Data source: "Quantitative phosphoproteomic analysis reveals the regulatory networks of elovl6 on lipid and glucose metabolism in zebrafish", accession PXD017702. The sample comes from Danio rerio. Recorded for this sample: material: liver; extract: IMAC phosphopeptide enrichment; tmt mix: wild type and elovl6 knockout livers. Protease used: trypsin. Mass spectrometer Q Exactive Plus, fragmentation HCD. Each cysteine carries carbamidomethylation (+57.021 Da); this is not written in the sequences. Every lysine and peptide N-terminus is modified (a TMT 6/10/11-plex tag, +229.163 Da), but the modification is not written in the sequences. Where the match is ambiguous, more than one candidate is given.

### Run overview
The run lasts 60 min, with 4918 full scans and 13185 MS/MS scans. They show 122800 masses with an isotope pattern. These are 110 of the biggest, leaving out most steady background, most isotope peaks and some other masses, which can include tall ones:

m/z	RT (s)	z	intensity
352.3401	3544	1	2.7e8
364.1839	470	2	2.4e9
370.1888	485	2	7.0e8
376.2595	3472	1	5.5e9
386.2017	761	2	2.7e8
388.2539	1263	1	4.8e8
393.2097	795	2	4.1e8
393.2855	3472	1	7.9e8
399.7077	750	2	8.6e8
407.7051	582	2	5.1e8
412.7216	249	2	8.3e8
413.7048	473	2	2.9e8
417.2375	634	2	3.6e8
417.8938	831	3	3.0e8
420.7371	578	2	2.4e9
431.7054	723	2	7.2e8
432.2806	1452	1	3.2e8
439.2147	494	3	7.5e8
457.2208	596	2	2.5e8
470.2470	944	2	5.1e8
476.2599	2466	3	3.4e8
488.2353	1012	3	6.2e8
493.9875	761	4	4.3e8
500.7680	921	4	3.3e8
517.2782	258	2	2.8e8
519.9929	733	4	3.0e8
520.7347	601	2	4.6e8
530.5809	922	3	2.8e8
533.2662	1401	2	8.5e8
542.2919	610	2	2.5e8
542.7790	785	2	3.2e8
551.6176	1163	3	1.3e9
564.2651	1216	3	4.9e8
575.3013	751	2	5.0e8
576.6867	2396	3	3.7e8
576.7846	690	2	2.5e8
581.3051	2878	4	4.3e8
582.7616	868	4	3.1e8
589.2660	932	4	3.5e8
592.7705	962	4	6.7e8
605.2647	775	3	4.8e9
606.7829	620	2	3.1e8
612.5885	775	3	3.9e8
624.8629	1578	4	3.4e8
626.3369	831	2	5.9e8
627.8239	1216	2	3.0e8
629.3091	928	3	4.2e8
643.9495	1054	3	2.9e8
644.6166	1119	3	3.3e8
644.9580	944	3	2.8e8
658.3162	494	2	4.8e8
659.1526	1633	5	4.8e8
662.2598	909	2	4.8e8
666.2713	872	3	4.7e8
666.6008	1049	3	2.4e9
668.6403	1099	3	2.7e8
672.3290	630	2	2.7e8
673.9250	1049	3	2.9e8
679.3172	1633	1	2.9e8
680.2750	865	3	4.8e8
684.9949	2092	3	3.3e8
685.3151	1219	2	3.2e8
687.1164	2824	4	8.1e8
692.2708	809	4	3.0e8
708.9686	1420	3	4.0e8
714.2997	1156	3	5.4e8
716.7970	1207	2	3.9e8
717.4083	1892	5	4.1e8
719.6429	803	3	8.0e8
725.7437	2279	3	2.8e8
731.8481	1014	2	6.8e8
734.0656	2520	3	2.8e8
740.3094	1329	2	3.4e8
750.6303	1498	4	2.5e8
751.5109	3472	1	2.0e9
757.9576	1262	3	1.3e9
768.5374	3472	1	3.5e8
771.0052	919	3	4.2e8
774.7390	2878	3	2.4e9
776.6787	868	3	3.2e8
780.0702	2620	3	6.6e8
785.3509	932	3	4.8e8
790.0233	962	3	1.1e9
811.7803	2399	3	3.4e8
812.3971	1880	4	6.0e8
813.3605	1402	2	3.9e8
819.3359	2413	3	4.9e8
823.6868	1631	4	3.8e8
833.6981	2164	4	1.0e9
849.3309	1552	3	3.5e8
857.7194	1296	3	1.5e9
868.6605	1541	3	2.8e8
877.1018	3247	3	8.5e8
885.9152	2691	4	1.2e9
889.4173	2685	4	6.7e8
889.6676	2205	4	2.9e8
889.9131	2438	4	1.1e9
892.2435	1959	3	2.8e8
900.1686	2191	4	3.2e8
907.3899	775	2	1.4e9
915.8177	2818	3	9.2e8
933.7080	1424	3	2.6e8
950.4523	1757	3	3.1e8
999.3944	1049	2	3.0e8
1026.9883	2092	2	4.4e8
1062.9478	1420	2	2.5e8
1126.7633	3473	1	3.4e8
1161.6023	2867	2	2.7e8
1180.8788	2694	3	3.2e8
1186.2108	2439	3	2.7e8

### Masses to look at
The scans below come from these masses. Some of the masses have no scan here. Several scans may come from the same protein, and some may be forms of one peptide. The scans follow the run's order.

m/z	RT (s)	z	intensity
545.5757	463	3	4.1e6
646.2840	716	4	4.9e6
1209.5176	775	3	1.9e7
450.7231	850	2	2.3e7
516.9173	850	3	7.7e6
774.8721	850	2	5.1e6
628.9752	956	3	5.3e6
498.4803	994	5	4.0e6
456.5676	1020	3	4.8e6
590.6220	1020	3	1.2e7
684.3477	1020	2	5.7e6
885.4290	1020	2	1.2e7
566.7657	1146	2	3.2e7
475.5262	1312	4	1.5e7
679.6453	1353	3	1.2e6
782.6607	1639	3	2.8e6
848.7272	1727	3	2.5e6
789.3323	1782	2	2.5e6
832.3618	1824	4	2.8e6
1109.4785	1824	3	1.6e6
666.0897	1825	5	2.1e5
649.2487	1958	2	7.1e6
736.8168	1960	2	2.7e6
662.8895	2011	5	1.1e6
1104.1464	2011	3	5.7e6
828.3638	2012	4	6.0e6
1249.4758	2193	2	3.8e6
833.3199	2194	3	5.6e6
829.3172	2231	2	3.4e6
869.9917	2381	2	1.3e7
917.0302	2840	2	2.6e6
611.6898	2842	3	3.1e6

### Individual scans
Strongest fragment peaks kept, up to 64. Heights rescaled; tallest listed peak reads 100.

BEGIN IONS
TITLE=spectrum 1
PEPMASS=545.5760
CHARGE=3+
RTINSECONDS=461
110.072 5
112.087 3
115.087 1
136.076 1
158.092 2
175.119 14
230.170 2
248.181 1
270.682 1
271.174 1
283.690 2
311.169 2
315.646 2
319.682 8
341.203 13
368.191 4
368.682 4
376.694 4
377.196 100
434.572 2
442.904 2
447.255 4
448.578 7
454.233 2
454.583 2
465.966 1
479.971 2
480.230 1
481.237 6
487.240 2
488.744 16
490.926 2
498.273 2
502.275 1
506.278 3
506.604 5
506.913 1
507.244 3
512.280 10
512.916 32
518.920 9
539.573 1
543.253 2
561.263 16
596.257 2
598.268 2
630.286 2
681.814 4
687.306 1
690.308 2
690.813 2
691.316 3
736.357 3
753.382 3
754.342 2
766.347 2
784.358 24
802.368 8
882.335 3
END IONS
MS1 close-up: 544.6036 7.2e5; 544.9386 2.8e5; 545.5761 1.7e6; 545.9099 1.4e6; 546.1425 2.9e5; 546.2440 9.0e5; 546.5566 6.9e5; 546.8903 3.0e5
Proposed sequence: HRDDPGS[Phospho]PSSDR
Match confidence: 0.99
Lower-ranked matches: none
Protein: Ribonuclease 3 (drosha, A2RV16)
Matched peaks:
| m/z | ion |
|---|---|
| 110.072 | imm H |
| 112.087 | imm R-NH3 |
| 158.092 | y1-NH3 |
| 175.119 | y1 |
| 230.170 | intact tag |
| 311.169 | b3-NH3^2+ |
| 315.646 | y6-H3PO4^2+ |
| 319.682 | b3^2+ |
| 368.191 | b4-H2O^2+ |
| 368.682 | b4-NH3^2+ |
| 377.196 | b4^2+ |
| 454.233 | b6^2+ |
| 488.744 | b7-H3PO4^2+ |
| 512.916 | precursor-H3PO4^3+ |
| 539.573 | precursor-H2O^3+ |
| 543.253 | y5-H2O |
| 561.263 | y5 |
| 630.286 | y6-H3PO4 |
| 681.814 | b11-H3PO4^2+ |
| 687.306 | y7-H3PO4 |
| 736.357 | b4-NH3 |
| 753.382 | b4 |
| 784.358 | y8-H3PO4 |
| 882.335 | y8 |

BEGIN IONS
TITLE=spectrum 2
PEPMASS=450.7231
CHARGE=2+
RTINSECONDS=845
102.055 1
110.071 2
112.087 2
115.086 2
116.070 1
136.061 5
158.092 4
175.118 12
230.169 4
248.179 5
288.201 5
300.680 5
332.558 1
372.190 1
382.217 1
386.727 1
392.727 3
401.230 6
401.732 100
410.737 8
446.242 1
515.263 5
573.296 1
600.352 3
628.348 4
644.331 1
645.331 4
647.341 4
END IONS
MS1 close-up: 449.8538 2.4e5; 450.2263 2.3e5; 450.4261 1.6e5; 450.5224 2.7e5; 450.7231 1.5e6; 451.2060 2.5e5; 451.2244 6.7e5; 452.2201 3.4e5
Proposed sequence: no peptide assigned

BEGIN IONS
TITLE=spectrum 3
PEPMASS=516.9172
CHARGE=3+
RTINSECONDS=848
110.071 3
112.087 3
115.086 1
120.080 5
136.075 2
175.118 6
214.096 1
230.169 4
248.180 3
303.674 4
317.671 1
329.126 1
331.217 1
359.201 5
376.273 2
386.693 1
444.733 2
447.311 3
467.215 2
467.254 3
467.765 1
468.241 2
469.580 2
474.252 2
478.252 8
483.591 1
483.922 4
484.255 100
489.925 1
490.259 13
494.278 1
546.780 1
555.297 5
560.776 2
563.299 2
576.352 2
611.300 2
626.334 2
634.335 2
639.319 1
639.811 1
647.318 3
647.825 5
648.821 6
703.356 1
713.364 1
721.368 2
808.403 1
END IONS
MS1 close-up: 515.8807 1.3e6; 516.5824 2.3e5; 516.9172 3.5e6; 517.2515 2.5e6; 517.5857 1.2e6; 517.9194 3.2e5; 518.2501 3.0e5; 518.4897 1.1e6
Proposed sequence: TYS[Phospho]ASSAGRPSR
Match confidence: 0.98
Lower-ranked matches: none
Protein: Eukaryotic translation initiation factor 2-alpha kinase 3 (eif2ak3, A0A8M2B3B8)
Matched peaks:
| m/z | ion |
|---|---|
| 112.087 | imm R-NH3 |
| 136.075 | imm Y |
| 175.118 | y1 |
| 230.169 | intact tag |
| 331.217 | b1 |
| 359.201 | y3 |
| 444.733 | y9^2+ |
| 484.255 | precursor-H3PO4^3+ |
| 494.278 | b2 |
| 546.780 | b9-H3PO4^2+ |
| 555.297 | y5-NH3 |
| 560.776 | y11-H3PO4^2+ |
| 563.299 | b3-H3PO4 |
| 626.334 | y6-NH3 |
| 634.335 | b4-H3PO4 |
| 713.364 | y7-NH3 |
| 721.368 | b5-H3PO4 |
| 808.403 | b6-H3PO4 |

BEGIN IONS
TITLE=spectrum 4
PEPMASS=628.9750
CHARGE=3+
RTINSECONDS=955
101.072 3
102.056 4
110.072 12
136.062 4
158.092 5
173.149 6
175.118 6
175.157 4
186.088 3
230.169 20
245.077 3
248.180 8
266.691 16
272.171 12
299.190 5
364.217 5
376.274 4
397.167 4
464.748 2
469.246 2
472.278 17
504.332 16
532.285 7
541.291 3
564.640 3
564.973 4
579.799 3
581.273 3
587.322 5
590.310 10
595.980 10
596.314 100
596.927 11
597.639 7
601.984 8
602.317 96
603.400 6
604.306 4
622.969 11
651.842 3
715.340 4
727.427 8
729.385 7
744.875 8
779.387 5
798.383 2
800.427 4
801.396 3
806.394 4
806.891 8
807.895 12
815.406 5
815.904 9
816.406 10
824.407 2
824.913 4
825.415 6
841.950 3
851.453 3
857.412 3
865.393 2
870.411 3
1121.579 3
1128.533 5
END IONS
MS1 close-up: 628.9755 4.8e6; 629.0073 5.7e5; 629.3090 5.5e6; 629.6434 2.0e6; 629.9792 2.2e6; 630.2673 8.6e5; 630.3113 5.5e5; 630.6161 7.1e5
Proposed sequence: S[Phospho]GEETEAQPDRK
Match confidence: 0.99
Lower-ranked matches: none
Protein: Serine/threonine-protein kinase RIO1 (riok1, Q7ZV65)
Matched peaks:
| m/z | ion |
|---|---|
| 101.072 | imm Q |
| 102.056 | imm E |
| 230.169 | intact tag |
| 266.691 | y2^2+ |
| 364.217 | y4-NH3^2+ |
| 376.274 | y1 |
| 397.167 | b1 |
| 472.278 | y6^2+ |
| 587.322 | y8^2+ |
| 596.314 | precursor-H3PO4^3+ |
| 622.969 | precursor-H2O^3+ |
| 651.842 | y9^2+ |
| 715.340 | b5-H3PO4 |
| 727.427 | y4-NH3 |
| 744.875 | y11^2+ |

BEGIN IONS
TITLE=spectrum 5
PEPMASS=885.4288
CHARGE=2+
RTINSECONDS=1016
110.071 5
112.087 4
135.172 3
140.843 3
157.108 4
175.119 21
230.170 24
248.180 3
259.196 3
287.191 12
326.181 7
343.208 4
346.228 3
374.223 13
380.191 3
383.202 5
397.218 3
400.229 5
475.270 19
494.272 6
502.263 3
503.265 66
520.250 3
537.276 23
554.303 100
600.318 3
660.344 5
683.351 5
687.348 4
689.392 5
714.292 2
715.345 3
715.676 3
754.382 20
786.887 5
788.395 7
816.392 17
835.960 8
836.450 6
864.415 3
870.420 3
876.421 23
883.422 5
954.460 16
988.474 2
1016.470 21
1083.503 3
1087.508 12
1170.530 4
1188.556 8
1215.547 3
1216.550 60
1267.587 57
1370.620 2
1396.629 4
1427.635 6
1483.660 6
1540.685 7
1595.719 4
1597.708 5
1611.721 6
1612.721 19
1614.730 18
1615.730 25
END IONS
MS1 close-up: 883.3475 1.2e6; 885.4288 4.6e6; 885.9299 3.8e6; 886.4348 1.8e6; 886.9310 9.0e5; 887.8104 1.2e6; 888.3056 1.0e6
Proposed sequence: GSEPSEAEAEPGGPAR
Match confidence: 0.99
Lower-ranked matches: none
Protein: G1 to S phase transition 1 (gspt1l, Q7T358)
Matched peaks:
| m/z | ion |
|---|---|
| 112.087 | imm R-NH3 |
| 157.108 | y1-H2O |
| 175.119 | y1 |
| 230.170 | intact tag |
| 259.196 | a1 |
| 287.191 | b1 |
| 326.181 | y3-NH3 |
| 343.208 | y3 |
| 346.228 | a2 |
| 374.223 | b2 |
| 380.191 | int PGGPA |
| 383.202 | y4-NH3 |
| 400.229 | y4 |
| 475.270 | a3 |
| 503.265 | b3 |
| 537.276 | y6-NH3 |
| 554.303 | y6 |
| 600.318 | b4 |
| 683.351 | y7 |
| 687.348 | b5 |
| 754.382 | y8 |
| 788.395 | a6 |
| 816.392 | b6 |
| 876.421 | precursor-H2O^2+ |
| 883.422 | y9 |
| 954.460 | y10 |
| 988.474 | a8 |
| 1016.470 | b8 |
| 1083.503 | y11 |
| 1087.508 | b9 |
| 1170.530 | y12 |
| 1188.556 | a10 |
| 1216.550 | b10 |
| 1267.587 | y13 |
| 1370.620 | b12 |
| 1396.629 | y14 |
| 1427.635 | b13 |
| 1483.660 | y15 |

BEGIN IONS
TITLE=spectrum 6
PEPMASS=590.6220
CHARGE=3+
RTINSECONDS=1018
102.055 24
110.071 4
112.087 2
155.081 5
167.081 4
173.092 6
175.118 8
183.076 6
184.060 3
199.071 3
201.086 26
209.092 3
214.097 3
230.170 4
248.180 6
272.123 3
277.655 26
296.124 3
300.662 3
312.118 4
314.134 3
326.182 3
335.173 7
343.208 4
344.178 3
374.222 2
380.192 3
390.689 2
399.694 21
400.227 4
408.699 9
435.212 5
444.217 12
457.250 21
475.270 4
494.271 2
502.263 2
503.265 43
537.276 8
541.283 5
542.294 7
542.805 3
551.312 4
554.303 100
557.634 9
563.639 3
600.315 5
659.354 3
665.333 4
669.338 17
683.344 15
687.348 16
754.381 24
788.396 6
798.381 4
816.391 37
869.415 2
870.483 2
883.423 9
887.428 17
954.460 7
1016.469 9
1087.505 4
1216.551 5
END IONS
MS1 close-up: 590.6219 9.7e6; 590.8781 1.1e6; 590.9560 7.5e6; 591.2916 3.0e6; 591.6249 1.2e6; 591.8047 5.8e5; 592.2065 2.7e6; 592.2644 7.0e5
The same neutral mass as scan 5, in a different charge state and at about the same time. Recurring here: that scan's y1, y3, y4, y6, y7, y8, y9 and y10.
Proposed sequence: GSEPSEAEAEPGGPAR
Match confidence: 0.99
Lower-ranked matches: none
Protein: G1 to S phase transition 1 (gspt1l, Q7T358)
Matched peaks:
| m/z | ion |
|---|---|
| 102.055 | imm E |
| 112.087 | imm R-NH3 |
| 155.081 | int PG |
| 173.092 | int EA-CO |
| 175.118 | y1 |
| 183.076 | int EA-H2O |
| 201.086 | int EA |
| 230.170 | intact tag |
| 272.123 | int AEA |
| 277.655 | y6^2+ |
| 296.124 | int SEP-H2O |
| 314.134 | int SEP |
| 326.182 | y3-NH3 |
| 343.208 | y3 |
| 374.222 | b2 |
| 380.192 | int PGGPA |
| 400.227 | y4 |
| 457.250 | y5 |
| 475.270 | a3 |
| 503.265 | b3 |
| 537.276 | y6-NH3 |
| 554.303 | y6 |
| 600.315 | b4 |
| 659.354 | a5 |
| 665.333 | y7-H2O |
| 669.338 | b5-H2O |
| 683.344 | y7 |
| 687.348 | b5 |
| 754.381 | y8 |
| 788.396 | a6 |
| 798.381 | b6-H2O |
| 816.391 | b6 |
| 869.415 | b7-H2O |
| 883.423 | y9 |
| 887.428 | b7 |
| 954.460 | y10 |
| 1016.469 | b8 |
| 1087.505 | b9 |
| 1216.551 | b10 |

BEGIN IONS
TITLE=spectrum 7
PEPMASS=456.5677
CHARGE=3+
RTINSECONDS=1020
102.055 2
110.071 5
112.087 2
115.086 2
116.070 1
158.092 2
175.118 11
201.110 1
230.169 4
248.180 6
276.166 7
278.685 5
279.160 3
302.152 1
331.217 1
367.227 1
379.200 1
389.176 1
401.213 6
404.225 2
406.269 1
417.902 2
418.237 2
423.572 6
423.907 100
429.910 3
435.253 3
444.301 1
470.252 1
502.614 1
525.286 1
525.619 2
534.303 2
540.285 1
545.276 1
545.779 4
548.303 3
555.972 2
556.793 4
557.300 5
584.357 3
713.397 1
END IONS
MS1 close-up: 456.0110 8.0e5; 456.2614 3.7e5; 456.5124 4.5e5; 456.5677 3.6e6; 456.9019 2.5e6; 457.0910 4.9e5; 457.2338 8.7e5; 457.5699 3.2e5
Proposed sequence: TLS[Phospho]AERPER
Match confidence: 0.99
Lower-ranked matches: none
Protein: Signal-induced proliferation-associated 1-like 1 (sipa1l1, Q5TYS4)
Matched peaks:
| m/z | ion |
|---|---|
| 102.055 | imm E |
| 112.087 | imm R-NH3 |
| 158.092 | y1-NH3 |
| 175.118 | y1 |
| 201.110 | y3^2+ |
| 230.169 | intact tag |
| 279.160 | y4^2+ |
| 331.217 | b1 |
| 379.200 | y6^2+ |
| 401.213 | y3 |
| 423.907 | precursor-H3PO4^3+ |
| 435.253 | b6-H3PO4^2+ |
| 444.301 | b2 |
| 470.252 | y8-H3PO4^2+ |
| 540.285 | y4-NH3 |
| 548.303 | b8-H3PO4^2+ |
| 584.357 | b4-H3PO4 |
| 713.397 | b5-H3PO4 |

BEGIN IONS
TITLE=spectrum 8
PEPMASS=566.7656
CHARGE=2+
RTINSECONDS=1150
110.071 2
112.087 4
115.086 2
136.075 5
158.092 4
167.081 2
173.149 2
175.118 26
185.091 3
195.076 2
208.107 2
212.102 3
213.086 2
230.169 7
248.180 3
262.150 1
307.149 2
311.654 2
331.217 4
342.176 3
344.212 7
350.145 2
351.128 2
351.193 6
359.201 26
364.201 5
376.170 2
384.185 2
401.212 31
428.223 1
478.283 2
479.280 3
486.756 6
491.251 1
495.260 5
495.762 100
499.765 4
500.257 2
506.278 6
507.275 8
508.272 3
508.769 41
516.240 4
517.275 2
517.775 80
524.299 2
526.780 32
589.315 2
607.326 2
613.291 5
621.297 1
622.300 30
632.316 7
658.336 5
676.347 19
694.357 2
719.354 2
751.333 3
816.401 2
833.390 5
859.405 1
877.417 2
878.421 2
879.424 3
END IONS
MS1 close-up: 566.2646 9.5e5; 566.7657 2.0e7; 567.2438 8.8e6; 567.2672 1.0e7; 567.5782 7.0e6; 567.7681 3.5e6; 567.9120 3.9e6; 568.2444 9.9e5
Proposed sequence: EFTS[Phospho]PSR
Match confidence: 0.55
Lower-ranked matches: none
Protein: Si:ch211-197h24.6 (si:ch211-197h24.6, E9QIZ1), if the peptide is right
Matched peaks:
| m/z | ion |
|---|---|
| 112.087 | imm R-NH3 |
| 158.092 | y1-NH3 |
| 175.118 | y1 |
| 230.169 | intact tag |
| 262.150 | y2 |
| 331.217 | a1 |
| 342.176 | y3-NH3 |
| 359.201 | y3 |
| 428.223 | y4-H3PO4 |
| 478.283 | a2 |
| 506.278 | b2 |
| 517.775 | precursor-H3PO4^2+ |
| 589.315 | b3-H2O |
| 607.326 | b3 |
| 676.347 | b4-H3PO4 |

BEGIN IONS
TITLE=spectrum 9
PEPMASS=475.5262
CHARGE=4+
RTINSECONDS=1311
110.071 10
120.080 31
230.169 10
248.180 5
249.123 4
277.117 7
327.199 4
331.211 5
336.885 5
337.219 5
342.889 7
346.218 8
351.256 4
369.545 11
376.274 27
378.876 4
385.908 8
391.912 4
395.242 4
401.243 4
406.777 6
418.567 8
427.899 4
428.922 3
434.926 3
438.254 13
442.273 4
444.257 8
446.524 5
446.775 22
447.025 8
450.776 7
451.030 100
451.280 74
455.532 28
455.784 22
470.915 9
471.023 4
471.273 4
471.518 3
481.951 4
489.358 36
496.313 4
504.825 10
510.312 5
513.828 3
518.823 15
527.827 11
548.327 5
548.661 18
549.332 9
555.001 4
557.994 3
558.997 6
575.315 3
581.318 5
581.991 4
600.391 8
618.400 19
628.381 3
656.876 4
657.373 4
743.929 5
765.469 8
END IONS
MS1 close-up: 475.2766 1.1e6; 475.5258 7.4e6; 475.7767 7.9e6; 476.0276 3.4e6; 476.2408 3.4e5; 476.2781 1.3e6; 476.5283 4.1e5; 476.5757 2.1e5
Proposed sequence: KRS[Phospho]SHFELK
Match confidence: 0.70
Lower-ranked matches: KRSS[Phospho]HFELK - 0.10
Localization is not certain.
Protein: Semaphorin-4G (sema4gb, A0A8M1RFA4), if the peptide is right
Matched peaks for the leading candidate:
| m/z | ion |
|---|---|
| 110.071 | imm H |
| 120.080 | imm F |
| 230.169 | intact tag |
| 249.123 | int FE-CO |
| 277.117 | int FE |
| 376.274 | y1 |
| 378.876 | b5^3+ |
| 406.777 | b3-H3PO4^2+ |
| 427.899 | b6^3+ |
| 451.030 | precursor-H3PO4^4+ |
| 451.280 | precursor-H3PO4^4+ M+1 |
| 470.915 | b7^3+ |
| 471.023 | precursor-H2O^4+ |
| 471.273 | precursor-NH3^4+ |
| 489.358 | y2 |
| 518.823 | b5-H3PO4^2+ |
| 600.391 | y3-H2O |
| 618.400 | y3 |
| 656.876 | b7-H3PO4^2+ |
| 657.373 | b7-H3PO4^2+ M+1 |
| 765.469 | y4 |

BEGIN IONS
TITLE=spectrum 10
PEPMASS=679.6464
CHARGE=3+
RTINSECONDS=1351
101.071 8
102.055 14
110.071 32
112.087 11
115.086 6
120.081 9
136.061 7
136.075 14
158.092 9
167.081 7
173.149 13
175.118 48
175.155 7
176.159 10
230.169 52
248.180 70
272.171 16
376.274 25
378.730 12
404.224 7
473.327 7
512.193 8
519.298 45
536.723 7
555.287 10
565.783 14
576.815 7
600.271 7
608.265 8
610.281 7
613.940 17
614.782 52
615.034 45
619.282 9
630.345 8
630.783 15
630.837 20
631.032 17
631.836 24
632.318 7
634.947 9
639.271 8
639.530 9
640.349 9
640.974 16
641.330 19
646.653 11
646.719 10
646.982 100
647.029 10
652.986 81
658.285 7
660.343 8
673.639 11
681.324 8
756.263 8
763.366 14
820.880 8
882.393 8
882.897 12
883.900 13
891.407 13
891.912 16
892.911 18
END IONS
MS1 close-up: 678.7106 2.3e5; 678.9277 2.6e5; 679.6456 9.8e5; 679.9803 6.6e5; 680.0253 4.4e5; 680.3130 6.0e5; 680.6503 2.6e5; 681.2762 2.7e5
Proposed sequence: S[Phospho]DEDEDFKEQTR
Match confidence: 0.99
Lower-ranked matches: none
Protein: Septin (septin2, F1QQN9)
Matched peaks:
| m/z | ion |
|---|---|
| 101.071 | imm Q |
| 102.055 | imm E |
| 112.087 | imm R-NH3 |
| 120.081 | imm F |
| 158.092 | y1-NH3 |
| 175.118 | y1 |
| 230.169 | intact tag |
| 404.224 | y3 |
| 512.193 | b2 |
| 519.298 | y6^2+ |
| 576.815 | y7^2+ |
| 641.330 | y8^2+ |
| 646.982 | precursor-H3PO4^3+ |
| 658.285 | b4-H3PO4 |
| 673.639 | precursor-H2O^3+ |
| 756.263 | b4 |
| 763.366 | y10^2+ |
| 820.880 | y11^2+ |

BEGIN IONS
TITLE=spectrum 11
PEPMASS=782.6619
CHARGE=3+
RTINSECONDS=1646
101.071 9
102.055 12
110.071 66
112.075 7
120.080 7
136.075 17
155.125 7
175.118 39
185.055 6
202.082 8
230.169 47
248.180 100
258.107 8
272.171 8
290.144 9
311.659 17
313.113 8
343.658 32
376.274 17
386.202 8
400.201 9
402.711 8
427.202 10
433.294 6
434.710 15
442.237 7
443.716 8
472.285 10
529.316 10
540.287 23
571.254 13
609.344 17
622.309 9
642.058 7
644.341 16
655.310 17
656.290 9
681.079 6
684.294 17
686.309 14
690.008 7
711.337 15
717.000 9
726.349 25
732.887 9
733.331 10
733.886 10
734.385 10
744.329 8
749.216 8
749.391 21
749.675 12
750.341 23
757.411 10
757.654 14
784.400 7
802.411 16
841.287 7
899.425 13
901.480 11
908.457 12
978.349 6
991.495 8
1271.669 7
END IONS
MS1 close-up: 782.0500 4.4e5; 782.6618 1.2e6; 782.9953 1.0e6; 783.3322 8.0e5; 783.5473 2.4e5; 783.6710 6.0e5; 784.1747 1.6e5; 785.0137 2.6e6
Proposed sequence: M[Oxidation]HGDLSAS[Phospho]DTS[Phospho]LADLHDR
Match confidence: 0.40
Lower-ranked matches: M[Oxidation]HGDLS[Phospho]ASDTS[Phospho]LADLHDR - 0.40
Localization is not certain.
Protein: Signal-induced proliferation-associated 1-like 1 (sipa1l1, Q5TYS4)
Matched peaks for the leading candidate:
| m/z | ion |
|---|---|
| 110.071 | imm H |
| 175.118 | y1 |
| 230.169 | intact tag |
| 290.144 | y2 |
| 343.658 | b4^2+ |
| 400.201 | b5^2+ |
| 427.202 | y3 |
| 434.710 | b6-H2O^2+ |
| 443.716 | b6^2+ |
| 540.287 | y4 |
| 571.254 | b9-H3PO4^2+ |
| 622.309 | b4-CH4SO |
| 655.310 | y5 |
| 686.309 | b4 |
| 726.349 | y6 |
| 908.457 | y8-H3PO4 |

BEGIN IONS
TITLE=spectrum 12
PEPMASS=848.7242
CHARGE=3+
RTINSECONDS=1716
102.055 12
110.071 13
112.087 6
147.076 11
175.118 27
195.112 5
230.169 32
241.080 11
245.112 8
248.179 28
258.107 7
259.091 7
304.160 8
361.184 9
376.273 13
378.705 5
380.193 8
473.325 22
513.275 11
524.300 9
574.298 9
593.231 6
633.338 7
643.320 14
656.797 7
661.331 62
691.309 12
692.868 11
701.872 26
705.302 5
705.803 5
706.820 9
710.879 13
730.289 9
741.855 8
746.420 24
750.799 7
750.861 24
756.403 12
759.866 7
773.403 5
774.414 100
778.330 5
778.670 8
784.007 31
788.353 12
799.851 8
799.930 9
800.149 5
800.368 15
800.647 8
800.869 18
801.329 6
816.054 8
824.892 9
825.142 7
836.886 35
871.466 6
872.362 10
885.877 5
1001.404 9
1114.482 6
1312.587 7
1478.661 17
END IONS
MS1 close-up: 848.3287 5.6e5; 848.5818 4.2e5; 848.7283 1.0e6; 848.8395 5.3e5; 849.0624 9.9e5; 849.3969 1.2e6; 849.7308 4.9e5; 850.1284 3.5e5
Proposed sequence: TENSLPPPS[Phospho]PTLEAAHCEER
Match confidence: 0.99
Lower-ranked matches: none
Protein: Rab GTPase-binding effector protein 2 (rabep2, F1Q793)
Matched peaks:
| m/z | ion |
|---|---|
| 102.055 | imm E |
| 110.071 | imm H |
| 112.087 | imm R-NH3 |
| 175.118 | y1 |
| 195.112 | int PP |
| 230.169 | intact tag |
| 241.080 | int EE-H2O |
| 259.091 | int EE |
| 304.160 | y2 |
| 574.298 | b3 |
| 593.231 | y4 |
| 633.338 | a4 |
| 643.320 | b4-H2O |
| 656.797 | y11^2+ |
| 661.331 | b4 |
| 691.309 | y12-H3PO4^2+ |
| 730.289 | y5 |
| 746.420 | a5 |
| 756.403 | b5-H2O |
| 774.414 | b5 |
| 788.353 | y14-H3PO4^2+ |
| 801.329 | y6 |
| 836.886 | y15-H3PO4^2+ |
| 871.466 | b6 |
| 872.362 | y7 |
| 885.877 | y15^2+ |
| 1001.404 | y8 |
| 1114.482 | y9 |
| 1312.587 | y11 |
| 1478.661 | y13-H3PO4 |

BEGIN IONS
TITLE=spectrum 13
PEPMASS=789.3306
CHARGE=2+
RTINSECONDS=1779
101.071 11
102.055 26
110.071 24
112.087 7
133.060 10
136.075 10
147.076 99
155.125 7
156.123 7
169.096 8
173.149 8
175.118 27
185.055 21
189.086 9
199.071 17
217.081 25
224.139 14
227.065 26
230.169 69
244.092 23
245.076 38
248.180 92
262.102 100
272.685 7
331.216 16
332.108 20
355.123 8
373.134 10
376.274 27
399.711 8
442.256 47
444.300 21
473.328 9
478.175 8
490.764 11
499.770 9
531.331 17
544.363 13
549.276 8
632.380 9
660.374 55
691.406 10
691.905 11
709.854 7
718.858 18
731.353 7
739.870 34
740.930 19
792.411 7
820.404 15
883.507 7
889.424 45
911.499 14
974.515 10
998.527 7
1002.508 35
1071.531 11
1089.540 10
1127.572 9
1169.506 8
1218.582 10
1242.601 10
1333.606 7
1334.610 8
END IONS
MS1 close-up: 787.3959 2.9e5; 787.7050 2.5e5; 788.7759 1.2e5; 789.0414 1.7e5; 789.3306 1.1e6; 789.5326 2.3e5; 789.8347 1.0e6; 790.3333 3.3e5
Proposed sequence: TLSECS[Phospho]LSEDQ
Match confidence: 0.99
Lower-ranked matches: none
Protein: Cystathionine beta-synthase (cbsb, A0A8M1N4Z7)
Matched peaks:
| m/z | ion |
|---|---|
| 101.071 | imm Q |
| 102.055 | imm E |
| 147.076 | y1 |
| 230.169 | intact tag |
| 244.092 | y2-H2O |
| 245.076 | y2-NH3 |
| 262.102 | y2 |
| 331.216 | b1 |
| 332.108 | int SED |
| 373.134 | y3-H2O |
| 444.300 | b2 |
| 478.175 | y4 |
| 531.331 | b3 |
| 632.380 | a4 |
| 660.374 | b4 |
| 792.411 | a5 |
| 820.404 | b5 |
| 889.424 | b6-H3PO4 |
| 1002.508 | b7-H3PO4 |
| 1089.540 | b8-H3PO4 |
| 1169.506 | b8-H2O |
| 1218.582 | b9-H3PO4 |
| 1333.606 | b10-H3PO4 |
| 1334.610 | b10-H3PO4 M+1 |

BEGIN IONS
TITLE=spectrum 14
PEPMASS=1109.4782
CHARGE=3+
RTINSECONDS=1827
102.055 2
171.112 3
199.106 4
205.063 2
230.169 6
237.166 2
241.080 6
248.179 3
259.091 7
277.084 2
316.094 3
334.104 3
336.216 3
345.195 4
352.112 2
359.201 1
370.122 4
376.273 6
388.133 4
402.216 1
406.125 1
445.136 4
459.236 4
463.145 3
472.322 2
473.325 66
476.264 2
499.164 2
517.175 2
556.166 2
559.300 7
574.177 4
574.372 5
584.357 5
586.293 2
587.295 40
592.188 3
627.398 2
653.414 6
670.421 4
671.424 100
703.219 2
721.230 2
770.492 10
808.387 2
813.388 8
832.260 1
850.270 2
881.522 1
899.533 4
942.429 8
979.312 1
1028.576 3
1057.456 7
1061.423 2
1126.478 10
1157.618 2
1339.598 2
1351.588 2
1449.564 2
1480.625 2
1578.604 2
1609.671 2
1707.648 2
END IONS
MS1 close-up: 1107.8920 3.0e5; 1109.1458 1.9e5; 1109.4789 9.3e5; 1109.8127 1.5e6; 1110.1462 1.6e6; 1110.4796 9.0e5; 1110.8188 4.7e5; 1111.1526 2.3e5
Proposed sequence: DGGQPEEDS[Phospho]PQEEGM[Oxidation]EEEEEVPTPK
Match confidence: 0.99
Lower-ranked matches: none
Protein: G1 to S phase transition 1 (gspt1l, Q7T358)
Matched peaks:
| m/z | ion |
|---|---|
| 102.055 | imm E |
| 171.112 | int PT-CO |
| 199.106 | int PT |
| 205.063 | int GM[Oxidation] |
| 230.169 | intact tag |
| 237.166 | y2^2+ |
| 241.080 | int EE-H2O |
| 259.091 | int EE |
| 277.084 | int M[Oxidation]E |
| 316.094 | int EGM[Oxidation]-H2O |
| 334.104 | int EGM[Oxidation] |
| 336.216 | y4^2+ |
| 345.195 | b1 |
| 370.122 | int EEE-H2O |
| 376.273 | y1 |
| 388.133 | int EEE |
| 402.216 | b2 |
| 406.125 | int M[Oxidation]EE |
| 459.236 | b3 |
| 463.145 | int EEGM[Oxidation] |
| 473.325 | y2 |
| 517.175 | int EEEE |
| 559.300 | a4 |
| 574.372 | y3 |
| 587.295 | b4 |
| 653.414 | y4-H2O |
| 671.424 | y4 |
| 770.492 | y5 |
| 813.388 | b6 |
| 881.522 | y6-H2O |
| 899.533 | y6 |
| 942.429 | b7 |
| 1028.576 | y7 |
| 1057.456 | b8 |
| 1126.478 | b9-H3PO4 |
| 1157.618 | y8 |
| 1351.588 | b11-H3PO4 |
| 1449.564 | b11 |
| 1480.625 | b12-H3PO4 |
| 1578.604 | b12 |
| 1609.671 | b13-H3PO4 |
| 1707.648 | b13 |

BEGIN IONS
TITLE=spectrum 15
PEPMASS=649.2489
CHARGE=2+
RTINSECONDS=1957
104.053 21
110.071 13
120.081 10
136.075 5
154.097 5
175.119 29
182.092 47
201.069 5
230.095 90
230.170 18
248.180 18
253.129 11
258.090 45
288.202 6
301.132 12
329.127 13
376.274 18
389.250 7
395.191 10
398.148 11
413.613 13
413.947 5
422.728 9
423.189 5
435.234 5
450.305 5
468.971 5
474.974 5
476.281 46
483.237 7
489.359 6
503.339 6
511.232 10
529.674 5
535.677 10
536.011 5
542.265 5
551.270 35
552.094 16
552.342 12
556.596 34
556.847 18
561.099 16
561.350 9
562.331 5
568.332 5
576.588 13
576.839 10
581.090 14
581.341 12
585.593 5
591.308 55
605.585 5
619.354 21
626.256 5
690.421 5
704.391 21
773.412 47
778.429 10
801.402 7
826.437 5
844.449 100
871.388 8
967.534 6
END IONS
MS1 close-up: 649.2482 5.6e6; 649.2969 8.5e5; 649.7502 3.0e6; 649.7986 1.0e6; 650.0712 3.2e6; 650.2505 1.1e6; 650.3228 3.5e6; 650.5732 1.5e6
Proposed sequence: no reliable match

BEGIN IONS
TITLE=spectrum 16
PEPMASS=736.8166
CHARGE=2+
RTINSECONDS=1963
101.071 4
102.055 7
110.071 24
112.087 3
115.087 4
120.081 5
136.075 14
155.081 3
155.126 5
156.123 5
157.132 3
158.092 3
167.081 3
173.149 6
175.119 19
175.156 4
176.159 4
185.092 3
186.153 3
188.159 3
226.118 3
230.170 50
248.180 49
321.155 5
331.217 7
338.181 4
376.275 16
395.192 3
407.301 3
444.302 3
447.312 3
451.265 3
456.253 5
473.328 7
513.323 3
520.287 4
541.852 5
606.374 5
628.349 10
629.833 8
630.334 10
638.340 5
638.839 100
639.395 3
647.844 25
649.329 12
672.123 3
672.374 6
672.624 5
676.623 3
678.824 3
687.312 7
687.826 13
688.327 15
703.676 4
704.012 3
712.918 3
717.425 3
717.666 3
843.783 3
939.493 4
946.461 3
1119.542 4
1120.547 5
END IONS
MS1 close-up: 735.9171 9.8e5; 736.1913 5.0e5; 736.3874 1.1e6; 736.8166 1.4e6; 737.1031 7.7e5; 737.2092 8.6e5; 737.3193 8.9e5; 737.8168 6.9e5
Proposed sequence: TLS[Phospho]DES[Phospho]IYR
Match confidence: 0.99
Lower-ranked matches: none
Protein: Signal-induced proliferation-associated 1-like 1 (sipa1l1, Q5TYS4)
Matched peaks:
| m/z | ion |
|---|---|
| 102.055 | imm E |
| 112.087 | imm R-NH3 |
| 136.075 | imm Y |
| 158.092 | y1-NH3 |
| 175.119 | y1 |
| 230.170 | intact tag |
| 321.155 | y2-NH3 |
| 331.217 | b1 |
| 338.181 | y2 |
| 444.302 | b2 |
| 451.265 | y3 |
| 513.323 | b3-H3PO4 |
| 520.287 | y4-H3PO4 |
| 628.349 | b4-H3PO4 |
| 649.329 | y5-H3PO4 |
| 687.826 | precursor-H3PO4^2+ |
| 688.327 | precursor-H3PO4^2+ M+1 |

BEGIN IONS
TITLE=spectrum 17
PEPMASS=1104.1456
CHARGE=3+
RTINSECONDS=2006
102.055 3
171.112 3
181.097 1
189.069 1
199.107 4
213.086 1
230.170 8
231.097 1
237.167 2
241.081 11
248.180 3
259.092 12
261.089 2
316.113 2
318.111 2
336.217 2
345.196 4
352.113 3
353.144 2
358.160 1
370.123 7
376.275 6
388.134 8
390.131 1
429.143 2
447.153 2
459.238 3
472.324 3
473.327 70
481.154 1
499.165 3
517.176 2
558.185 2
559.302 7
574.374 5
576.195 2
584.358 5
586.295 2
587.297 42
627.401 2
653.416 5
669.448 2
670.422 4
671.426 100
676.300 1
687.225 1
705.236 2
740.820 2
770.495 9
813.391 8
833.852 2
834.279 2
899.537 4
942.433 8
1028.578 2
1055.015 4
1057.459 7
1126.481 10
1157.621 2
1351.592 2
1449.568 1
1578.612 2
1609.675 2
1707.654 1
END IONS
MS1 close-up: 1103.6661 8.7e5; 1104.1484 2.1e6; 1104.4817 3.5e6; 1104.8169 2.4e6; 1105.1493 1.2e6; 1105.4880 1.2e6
Against scan 14, this peptide measures about 16.00 Da lighter. The peaks in common include that scan's y2^2+, y3, y4, y4^2+, y5, y6, y7 and y8.
Proposed sequence: DGGQPEEDS[Phospho]PQEEGMEEEEEVPTPK
Match confidence: 0.99
Lower-ranked matches: none
Protein: G1 to S phase transition 1 (gspt1l, Q7T358)
Matched peaks:
| m/z | ion |
|---|---|
| 102.055 | imm E |
| 171.112 | int PT-CO |
| 181.097 | int PT-H2O |
| 189.069 | int GM |
| 199.107 | int PT |
| 230.170 | intact tag |
| 231.097 | int EE-CO |
| 237.167 | y2^2+ |
| 241.081 | int EE-H2O |
| 259.092 | int EE |
| 261.089 | int ME |
| 316.113 | int EEG |
| 318.111 | int EGM |
| 336.217 | y4^2+ |
| 345.196 | b1 |
| 358.160 | int EEV |
| 370.123 | int EEE-H2O |
| 376.275 | y1 |
| 388.134 | int EEE |
| 390.131 | int MEE |
| 447.153 | int EEGM |
| 459.238 | b3 |
| 473.327 | y2 |
| 517.176 | int EEEE |
| 559.302 | a4 |
| 574.374 | y3 |
| 587.297 | b4 |
| 653.416 | y4-H2O |
| 671.426 | y4 |
| 770.495 | y5 |
| 813.391 | b6 |
| 899.537 | y6 |
| 942.433 | b7 |
| 1028.578 | y7 |
| 1057.459 | b8 |
| 1126.481 | b9-H3PO4 |
| 1157.621 | y8 |
| 1351.592 | b11-H3PO4 |
| 1449.568 | b11 |
| 1578.612 | b12 |
| 1609.675 | b13-H3PO4 |
| 1707.654 | b13 |

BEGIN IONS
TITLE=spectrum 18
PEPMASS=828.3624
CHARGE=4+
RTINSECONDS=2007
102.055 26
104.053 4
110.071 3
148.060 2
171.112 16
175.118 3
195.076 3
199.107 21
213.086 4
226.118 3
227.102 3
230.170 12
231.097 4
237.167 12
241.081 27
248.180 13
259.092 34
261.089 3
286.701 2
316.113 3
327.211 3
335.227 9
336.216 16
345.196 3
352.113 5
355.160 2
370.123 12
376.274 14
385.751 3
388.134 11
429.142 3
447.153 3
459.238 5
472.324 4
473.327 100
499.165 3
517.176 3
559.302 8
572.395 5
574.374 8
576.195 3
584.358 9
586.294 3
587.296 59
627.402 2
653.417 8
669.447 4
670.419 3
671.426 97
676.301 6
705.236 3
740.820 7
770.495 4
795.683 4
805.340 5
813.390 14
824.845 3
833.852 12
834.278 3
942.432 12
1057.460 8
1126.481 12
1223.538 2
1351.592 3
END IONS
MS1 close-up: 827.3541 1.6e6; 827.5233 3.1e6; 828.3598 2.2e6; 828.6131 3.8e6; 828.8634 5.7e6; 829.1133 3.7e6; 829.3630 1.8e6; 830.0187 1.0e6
Same neutral mass as scan 17, in a different charge state and at about the same time. The peaks in common include that scan's b8, y1, y2, y2^2+, y3, y4, y4^2+ and y5.
Proposed sequence: DGGQPEEDS[Phospho]PQEEGMEEEEEVPTPK
Match confidence: 0.99
Lower-ranked matches: none
Protein: G1 to S phase transition 1 (gspt1l, Q7T358)
Matched peaks:
| m/z | ion |
|---|---|
| 102.055 | imm E |
| 104.053 | imm M |
| 171.112 | int PT-CO |
| 199.107 | int PT |
| 226.118 | int QP |
| 227.102 | int PE |
| 230.170 | intact tag |
| 231.097 | int EE-CO |
| 237.167 | y2^2+ |
| 241.081 | int EE-H2O |
| 259.092 | int EE |
| 261.089 | int ME |
| 316.113 | int EEG |
| 327.211 | y4-H2O^2+ |
| 336.216 | y4^2+ |
| 345.196 | b1 |
| 355.160 | int QPE |
| 370.123 | int EEE-H2O |
| 376.274 | y1 |
| 385.751 | y5^2+ |
| 388.134 | int EEE |
| 447.153 | int EEGM |
| 459.238 | b3 |
| 473.327 | y2 |
| 517.176 | int EEEE |
| 559.302 | a4 |
| 574.374 | y3 |
| 587.296 | b4 |
| 653.417 | y4-H2O |
| 671.426 | y4 |
| 770.495 | y5 |
| 813.390 | b6 |
| 942.432 | b7 |
| 1057.460 | b8 |
| 1126.481 | b9-H3PO4 |
| 1223.538 | b10-H3PO4 |
| 1351.592 | b11-H3PO4 |

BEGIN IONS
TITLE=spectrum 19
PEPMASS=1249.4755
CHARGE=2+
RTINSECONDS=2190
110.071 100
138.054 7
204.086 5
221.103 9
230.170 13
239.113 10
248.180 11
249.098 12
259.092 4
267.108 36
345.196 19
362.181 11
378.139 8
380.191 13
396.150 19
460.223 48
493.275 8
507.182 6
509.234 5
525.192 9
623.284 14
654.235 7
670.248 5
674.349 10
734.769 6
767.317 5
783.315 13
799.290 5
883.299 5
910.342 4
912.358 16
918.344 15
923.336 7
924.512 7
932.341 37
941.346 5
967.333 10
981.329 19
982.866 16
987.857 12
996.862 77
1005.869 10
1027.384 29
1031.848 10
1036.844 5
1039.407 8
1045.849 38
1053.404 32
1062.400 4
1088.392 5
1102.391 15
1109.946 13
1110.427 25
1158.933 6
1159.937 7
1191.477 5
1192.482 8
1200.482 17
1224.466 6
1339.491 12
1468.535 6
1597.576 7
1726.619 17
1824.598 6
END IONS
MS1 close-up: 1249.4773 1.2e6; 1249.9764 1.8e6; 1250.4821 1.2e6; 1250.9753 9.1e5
Proposed sequence: DDYCEDT[Phospho]NDEEEHEILY
Match confidence: 0.99
Lower-ranked matches: none
Protein: Solute carrier family 35 member C2 isoform X7 (slc35h1, A0AC58IIW7)
Matched peaks:
| m/z | ion |
|---|---|
| 110.071 | imm H |
| 230.170 | intact tag |
| 239.113 | int EH-CO |
| 249.098 | int EH-H2O |
| 259.092 | int EE |
| 267.108 | int EH |
| 345.196 | b1 |
| 362.181 | int HEI-H2O |
| 378.139 | int EEH-H2O |
| 380.191 | int HEI |
| 396.150 | int EEH |
| 460.223 | b2 |
| 493.275 | int HEIL |
| 509.234 | int EHEI |
| 525.192 | int EEEH |
| 623.284 | b3 |
| 674.349 | y5 |
| 783.315 | b4 |
| 912.358 | b5 |
| 932.341 | b13-H3PO4^2+ |
| 981.329 | b13^2+ |
| 996.862 | b14-H3PO4^2+ |
| 1027.384 | b6 |
| 1036.844 | b14-H2O^2+ |
| 1045.849 | b14^2+ |
| 1053.404 | b15-H3PO4^2+ |
| 1102.391 | b15^2+ |
| 1109.946 | b16-H3PO4^2+ |
| 1110.427 | b7-H3PO4 |
| 1158.933 | b16^2+ |
| 1200.482 | precursor-H3PO4^2+ |
| 1224.466 | b8-H3PO4 |
| 1339.491 | b9-H3PO4 |
| 1468.535 | b10-H3PO4 |
| 1597.576 | b11-H3PO4 |
| 1726.619 | b12-H3PO4 |
| 1824.598 | b12 |

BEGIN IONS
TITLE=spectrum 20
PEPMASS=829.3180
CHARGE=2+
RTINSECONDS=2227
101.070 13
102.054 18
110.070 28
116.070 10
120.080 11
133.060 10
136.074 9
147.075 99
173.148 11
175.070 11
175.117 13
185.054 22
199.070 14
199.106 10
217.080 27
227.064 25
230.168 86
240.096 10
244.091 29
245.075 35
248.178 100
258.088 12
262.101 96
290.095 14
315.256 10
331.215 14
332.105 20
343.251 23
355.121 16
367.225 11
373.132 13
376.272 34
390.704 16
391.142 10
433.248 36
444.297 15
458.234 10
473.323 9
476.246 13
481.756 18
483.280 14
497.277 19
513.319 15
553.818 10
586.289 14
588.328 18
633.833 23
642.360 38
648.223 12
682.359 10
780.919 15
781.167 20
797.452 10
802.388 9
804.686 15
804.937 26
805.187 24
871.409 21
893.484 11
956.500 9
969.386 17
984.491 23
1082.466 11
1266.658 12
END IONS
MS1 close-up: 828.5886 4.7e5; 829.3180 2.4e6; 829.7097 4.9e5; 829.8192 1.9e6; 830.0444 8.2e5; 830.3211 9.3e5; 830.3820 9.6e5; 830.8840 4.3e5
Relative to scan 13, this peptide measures about 79.97 Da heavier. Shared peaks include scan 13's b1, b2, y1 and y2.
Proposed sequence: TLS[Phospho]ECS[Phospho]LSEDQ
Match confidence: 0.98
Lower-ranked matches: none
Protein: Cystathionine beta-synthase (cbsb, A0A8M1N4Z7)
Matched peaks:
| m/z | ion |
|---|---|
| 101.070 | imm Q |
| 102.054 | imm E |
| 147.075 | y1 |
| 230.168 | intact tag |
| 244.091 | y2-H2O |
| 245.075 | y2-NH3 |
| 262.101 | y2 |
| 331.215 | b1 |
| 332.105 | int SED |
| 373.132 | y3-H2O |
| 391.142 | y3 |
| 444.297 | b2 |
| 513.319 | b3-H3PO4 |
| 642.360 | b4-H3PO4 |
| 802.388 | b5-H3PO4 |
| 969.386 | b6-H3PO4 |
| 1082.466 | b7-H3PO4 |

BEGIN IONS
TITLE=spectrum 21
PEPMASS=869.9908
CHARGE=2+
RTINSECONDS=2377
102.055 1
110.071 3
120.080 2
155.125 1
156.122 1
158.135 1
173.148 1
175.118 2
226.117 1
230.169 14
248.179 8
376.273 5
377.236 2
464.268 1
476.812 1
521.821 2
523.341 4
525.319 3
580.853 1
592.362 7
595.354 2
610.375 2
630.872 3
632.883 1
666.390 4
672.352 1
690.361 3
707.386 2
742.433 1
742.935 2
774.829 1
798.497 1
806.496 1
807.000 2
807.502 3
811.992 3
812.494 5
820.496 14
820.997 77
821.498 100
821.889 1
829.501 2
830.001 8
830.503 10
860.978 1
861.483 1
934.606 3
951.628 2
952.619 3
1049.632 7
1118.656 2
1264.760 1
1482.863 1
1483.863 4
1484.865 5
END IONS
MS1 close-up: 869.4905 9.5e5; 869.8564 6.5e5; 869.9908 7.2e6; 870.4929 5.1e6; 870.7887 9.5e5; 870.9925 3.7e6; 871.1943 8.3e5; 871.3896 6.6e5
Proposed sequence: no peptide assigned

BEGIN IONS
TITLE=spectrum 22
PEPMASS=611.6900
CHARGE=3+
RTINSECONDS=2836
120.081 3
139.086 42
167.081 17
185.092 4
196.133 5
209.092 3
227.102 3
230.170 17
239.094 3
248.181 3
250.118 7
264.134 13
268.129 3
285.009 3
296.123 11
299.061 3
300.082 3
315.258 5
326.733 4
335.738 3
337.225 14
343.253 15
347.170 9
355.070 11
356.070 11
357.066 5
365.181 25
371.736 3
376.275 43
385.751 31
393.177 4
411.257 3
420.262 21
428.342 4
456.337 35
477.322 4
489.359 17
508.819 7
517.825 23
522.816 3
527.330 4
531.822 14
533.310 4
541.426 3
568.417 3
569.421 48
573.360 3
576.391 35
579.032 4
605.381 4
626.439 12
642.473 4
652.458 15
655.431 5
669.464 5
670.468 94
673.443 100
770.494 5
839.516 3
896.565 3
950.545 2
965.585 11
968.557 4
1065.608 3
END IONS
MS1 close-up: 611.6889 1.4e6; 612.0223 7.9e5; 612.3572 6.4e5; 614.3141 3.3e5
Proposed sequence: LIITPES[Phospho]PPSIK
Match confidence: 0.99
Lower-ranked matches: none
Protein: Signal-induced proliferation-associated 1-like 1 (sipa1l1, Q5TYS4)
Matched peaks:
| m/z | ion |
|---|---|
| 167.081 | int PS-H2O |
| 185.092 | int PS |
| 209.092 | int PE-H2O |
| 227.102 | int PE |
| 230.170 | intact tag |
| 315.258 | a1 |
| 337.225 | y4^2+ |
| 343.253 | b1 |
| 376.275 | y1 |
| 385.751 | y5^2+ |
| 420.262 | y6-H3PO4^2+ |
| 428.342 | a2 |
| 456.337 | b2 |
| 489.359 | y2 |
| 533.310 | y8-H3PO4^2+ |
| 541.426 | a3 |
| 569.421 | b3 |
| 576.391 | y3 |
| 579.032 | precursor-H3PO4^3+ |
| 642.473 | a4 |
| 652.458 | b4-H2O |
| 655.431 | y4-H2O |
| 670.468 | b4 |
| 673.443 | y4 |
| 770.494 | y5 |
| 839.516 | y6-H3PO4 |
| 896.565 | b6 |
| 965.585 | b7-H3PO4 |
| 968.557 | y7-H3PO4 |
| 1065.608 | y8-H3PO4 |

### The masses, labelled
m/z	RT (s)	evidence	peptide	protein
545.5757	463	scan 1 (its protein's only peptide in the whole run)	HRDDPGS[Phospho]PSSDR	drosha (rests on one peptide)
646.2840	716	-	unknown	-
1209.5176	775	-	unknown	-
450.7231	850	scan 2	unknown	-
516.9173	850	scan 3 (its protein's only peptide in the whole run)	TYS[Phospho]ASSAGRPSR	eif2ak3 (rests on one peptide)
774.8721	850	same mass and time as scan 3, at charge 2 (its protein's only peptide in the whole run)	TYS[Phospho]ASSAGRPSR	eif2ak3 (rests on one peptide)
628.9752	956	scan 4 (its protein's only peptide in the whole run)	S[Phospho]GEETEAQPDRK	riok1 (rests on one peptide)
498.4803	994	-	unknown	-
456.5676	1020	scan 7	TLS[Phospho]AERPER	sipa1l1
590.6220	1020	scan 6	GSEPSEAEAEPGGPAR	gspt1l
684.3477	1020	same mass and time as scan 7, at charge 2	TLS[Phospho]AERPER	sipa1l1
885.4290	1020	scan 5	GSEPSEAEAEPGGPAR	gspt1l
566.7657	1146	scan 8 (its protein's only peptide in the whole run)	EFTS[Phospho]PSR (uncertain)	si:ch211-197h24.6, if the peptide is right (rests on one peptide)
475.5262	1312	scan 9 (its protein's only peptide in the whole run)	KRS[Phospho]SHFELK (uncertain)	sema4gb, if the peptide is right (rests on one peptide)
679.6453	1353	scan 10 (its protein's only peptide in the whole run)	S[Phospho]DEDEDFKEQTR	septin2 (rests on one peptide)
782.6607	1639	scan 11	M[Oxidation]HGDLSAS[Phospho]DTS[Phospho]LADLHDR (site uncertain)	sipa1l1
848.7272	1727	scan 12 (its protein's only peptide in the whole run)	TENSLPPPS[Phospho]PTLEAAHCEER	rabep2 (rests on one peptide)
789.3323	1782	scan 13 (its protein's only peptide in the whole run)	TLSECS[Phospho]LSEDQ	cbsb (rests on one peptide)
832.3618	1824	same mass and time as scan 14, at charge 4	DGGQPEEDS[Phospho]PQEEGM[Oxidation]EEEEEVPTPK	gspt1l
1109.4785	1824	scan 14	DGGQPEEDS[Phospho]PQEEGM[Oxidation]EEEEEVPTPK	gspt1l
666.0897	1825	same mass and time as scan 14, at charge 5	DGGQPEEDS[Phospho]PQEEGM[Oxidation]EEEEEVPTPK	gspt1l
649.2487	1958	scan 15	unknown	-
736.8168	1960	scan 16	TLS[Phospho]DES[Phospho]IYR	sipa1l1
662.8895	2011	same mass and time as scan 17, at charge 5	DGGQPEEDS[Phospho]PQEEGMEEEEEVPTPK	gspt1l
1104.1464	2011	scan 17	DGGQPEEDS[Phospho]PQEEGMEEEEEVPTPK	gspt1l
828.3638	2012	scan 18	DGGQPEEDS[Phospho]PQEEGMEEEEEVPTPK	gspt1l
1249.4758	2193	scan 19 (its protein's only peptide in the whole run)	DDYCEDT[Phospho]NDEEEHEILY	slc35h1 (rests on one peptide)
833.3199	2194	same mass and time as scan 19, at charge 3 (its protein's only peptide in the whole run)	DDYCEDT[Phospho]NDEEEHEILY	slc35h1 (rests on one peptide)
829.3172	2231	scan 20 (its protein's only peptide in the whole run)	TLS[Phospho]ECS[Phospho]LSEDQ	cbsb (rests on one peptide)
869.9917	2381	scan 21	unknown	-
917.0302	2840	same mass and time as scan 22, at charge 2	LIITPES[Phospho]PPSIK	sipa1l1
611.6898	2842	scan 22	LIITPES[Phospho]PPSIK	sipa1l1

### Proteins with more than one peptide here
- Scans 5, 6, 14, 17 and 18: 2 peptides of G1 to S phase transition 1 (gspt1l, Q7T358). These scans cover residues 99-139 of its 577 residues.
- Scans 7, 11, 16 and 22: 4 peptides of Signal-induced proliferation-associated 1-like 1 (sipa1l1, Q5TYS4). These scans cover residues 1121-1129, 1535-1546, 1567-1575 and 1624-1641 of its 1794 residues.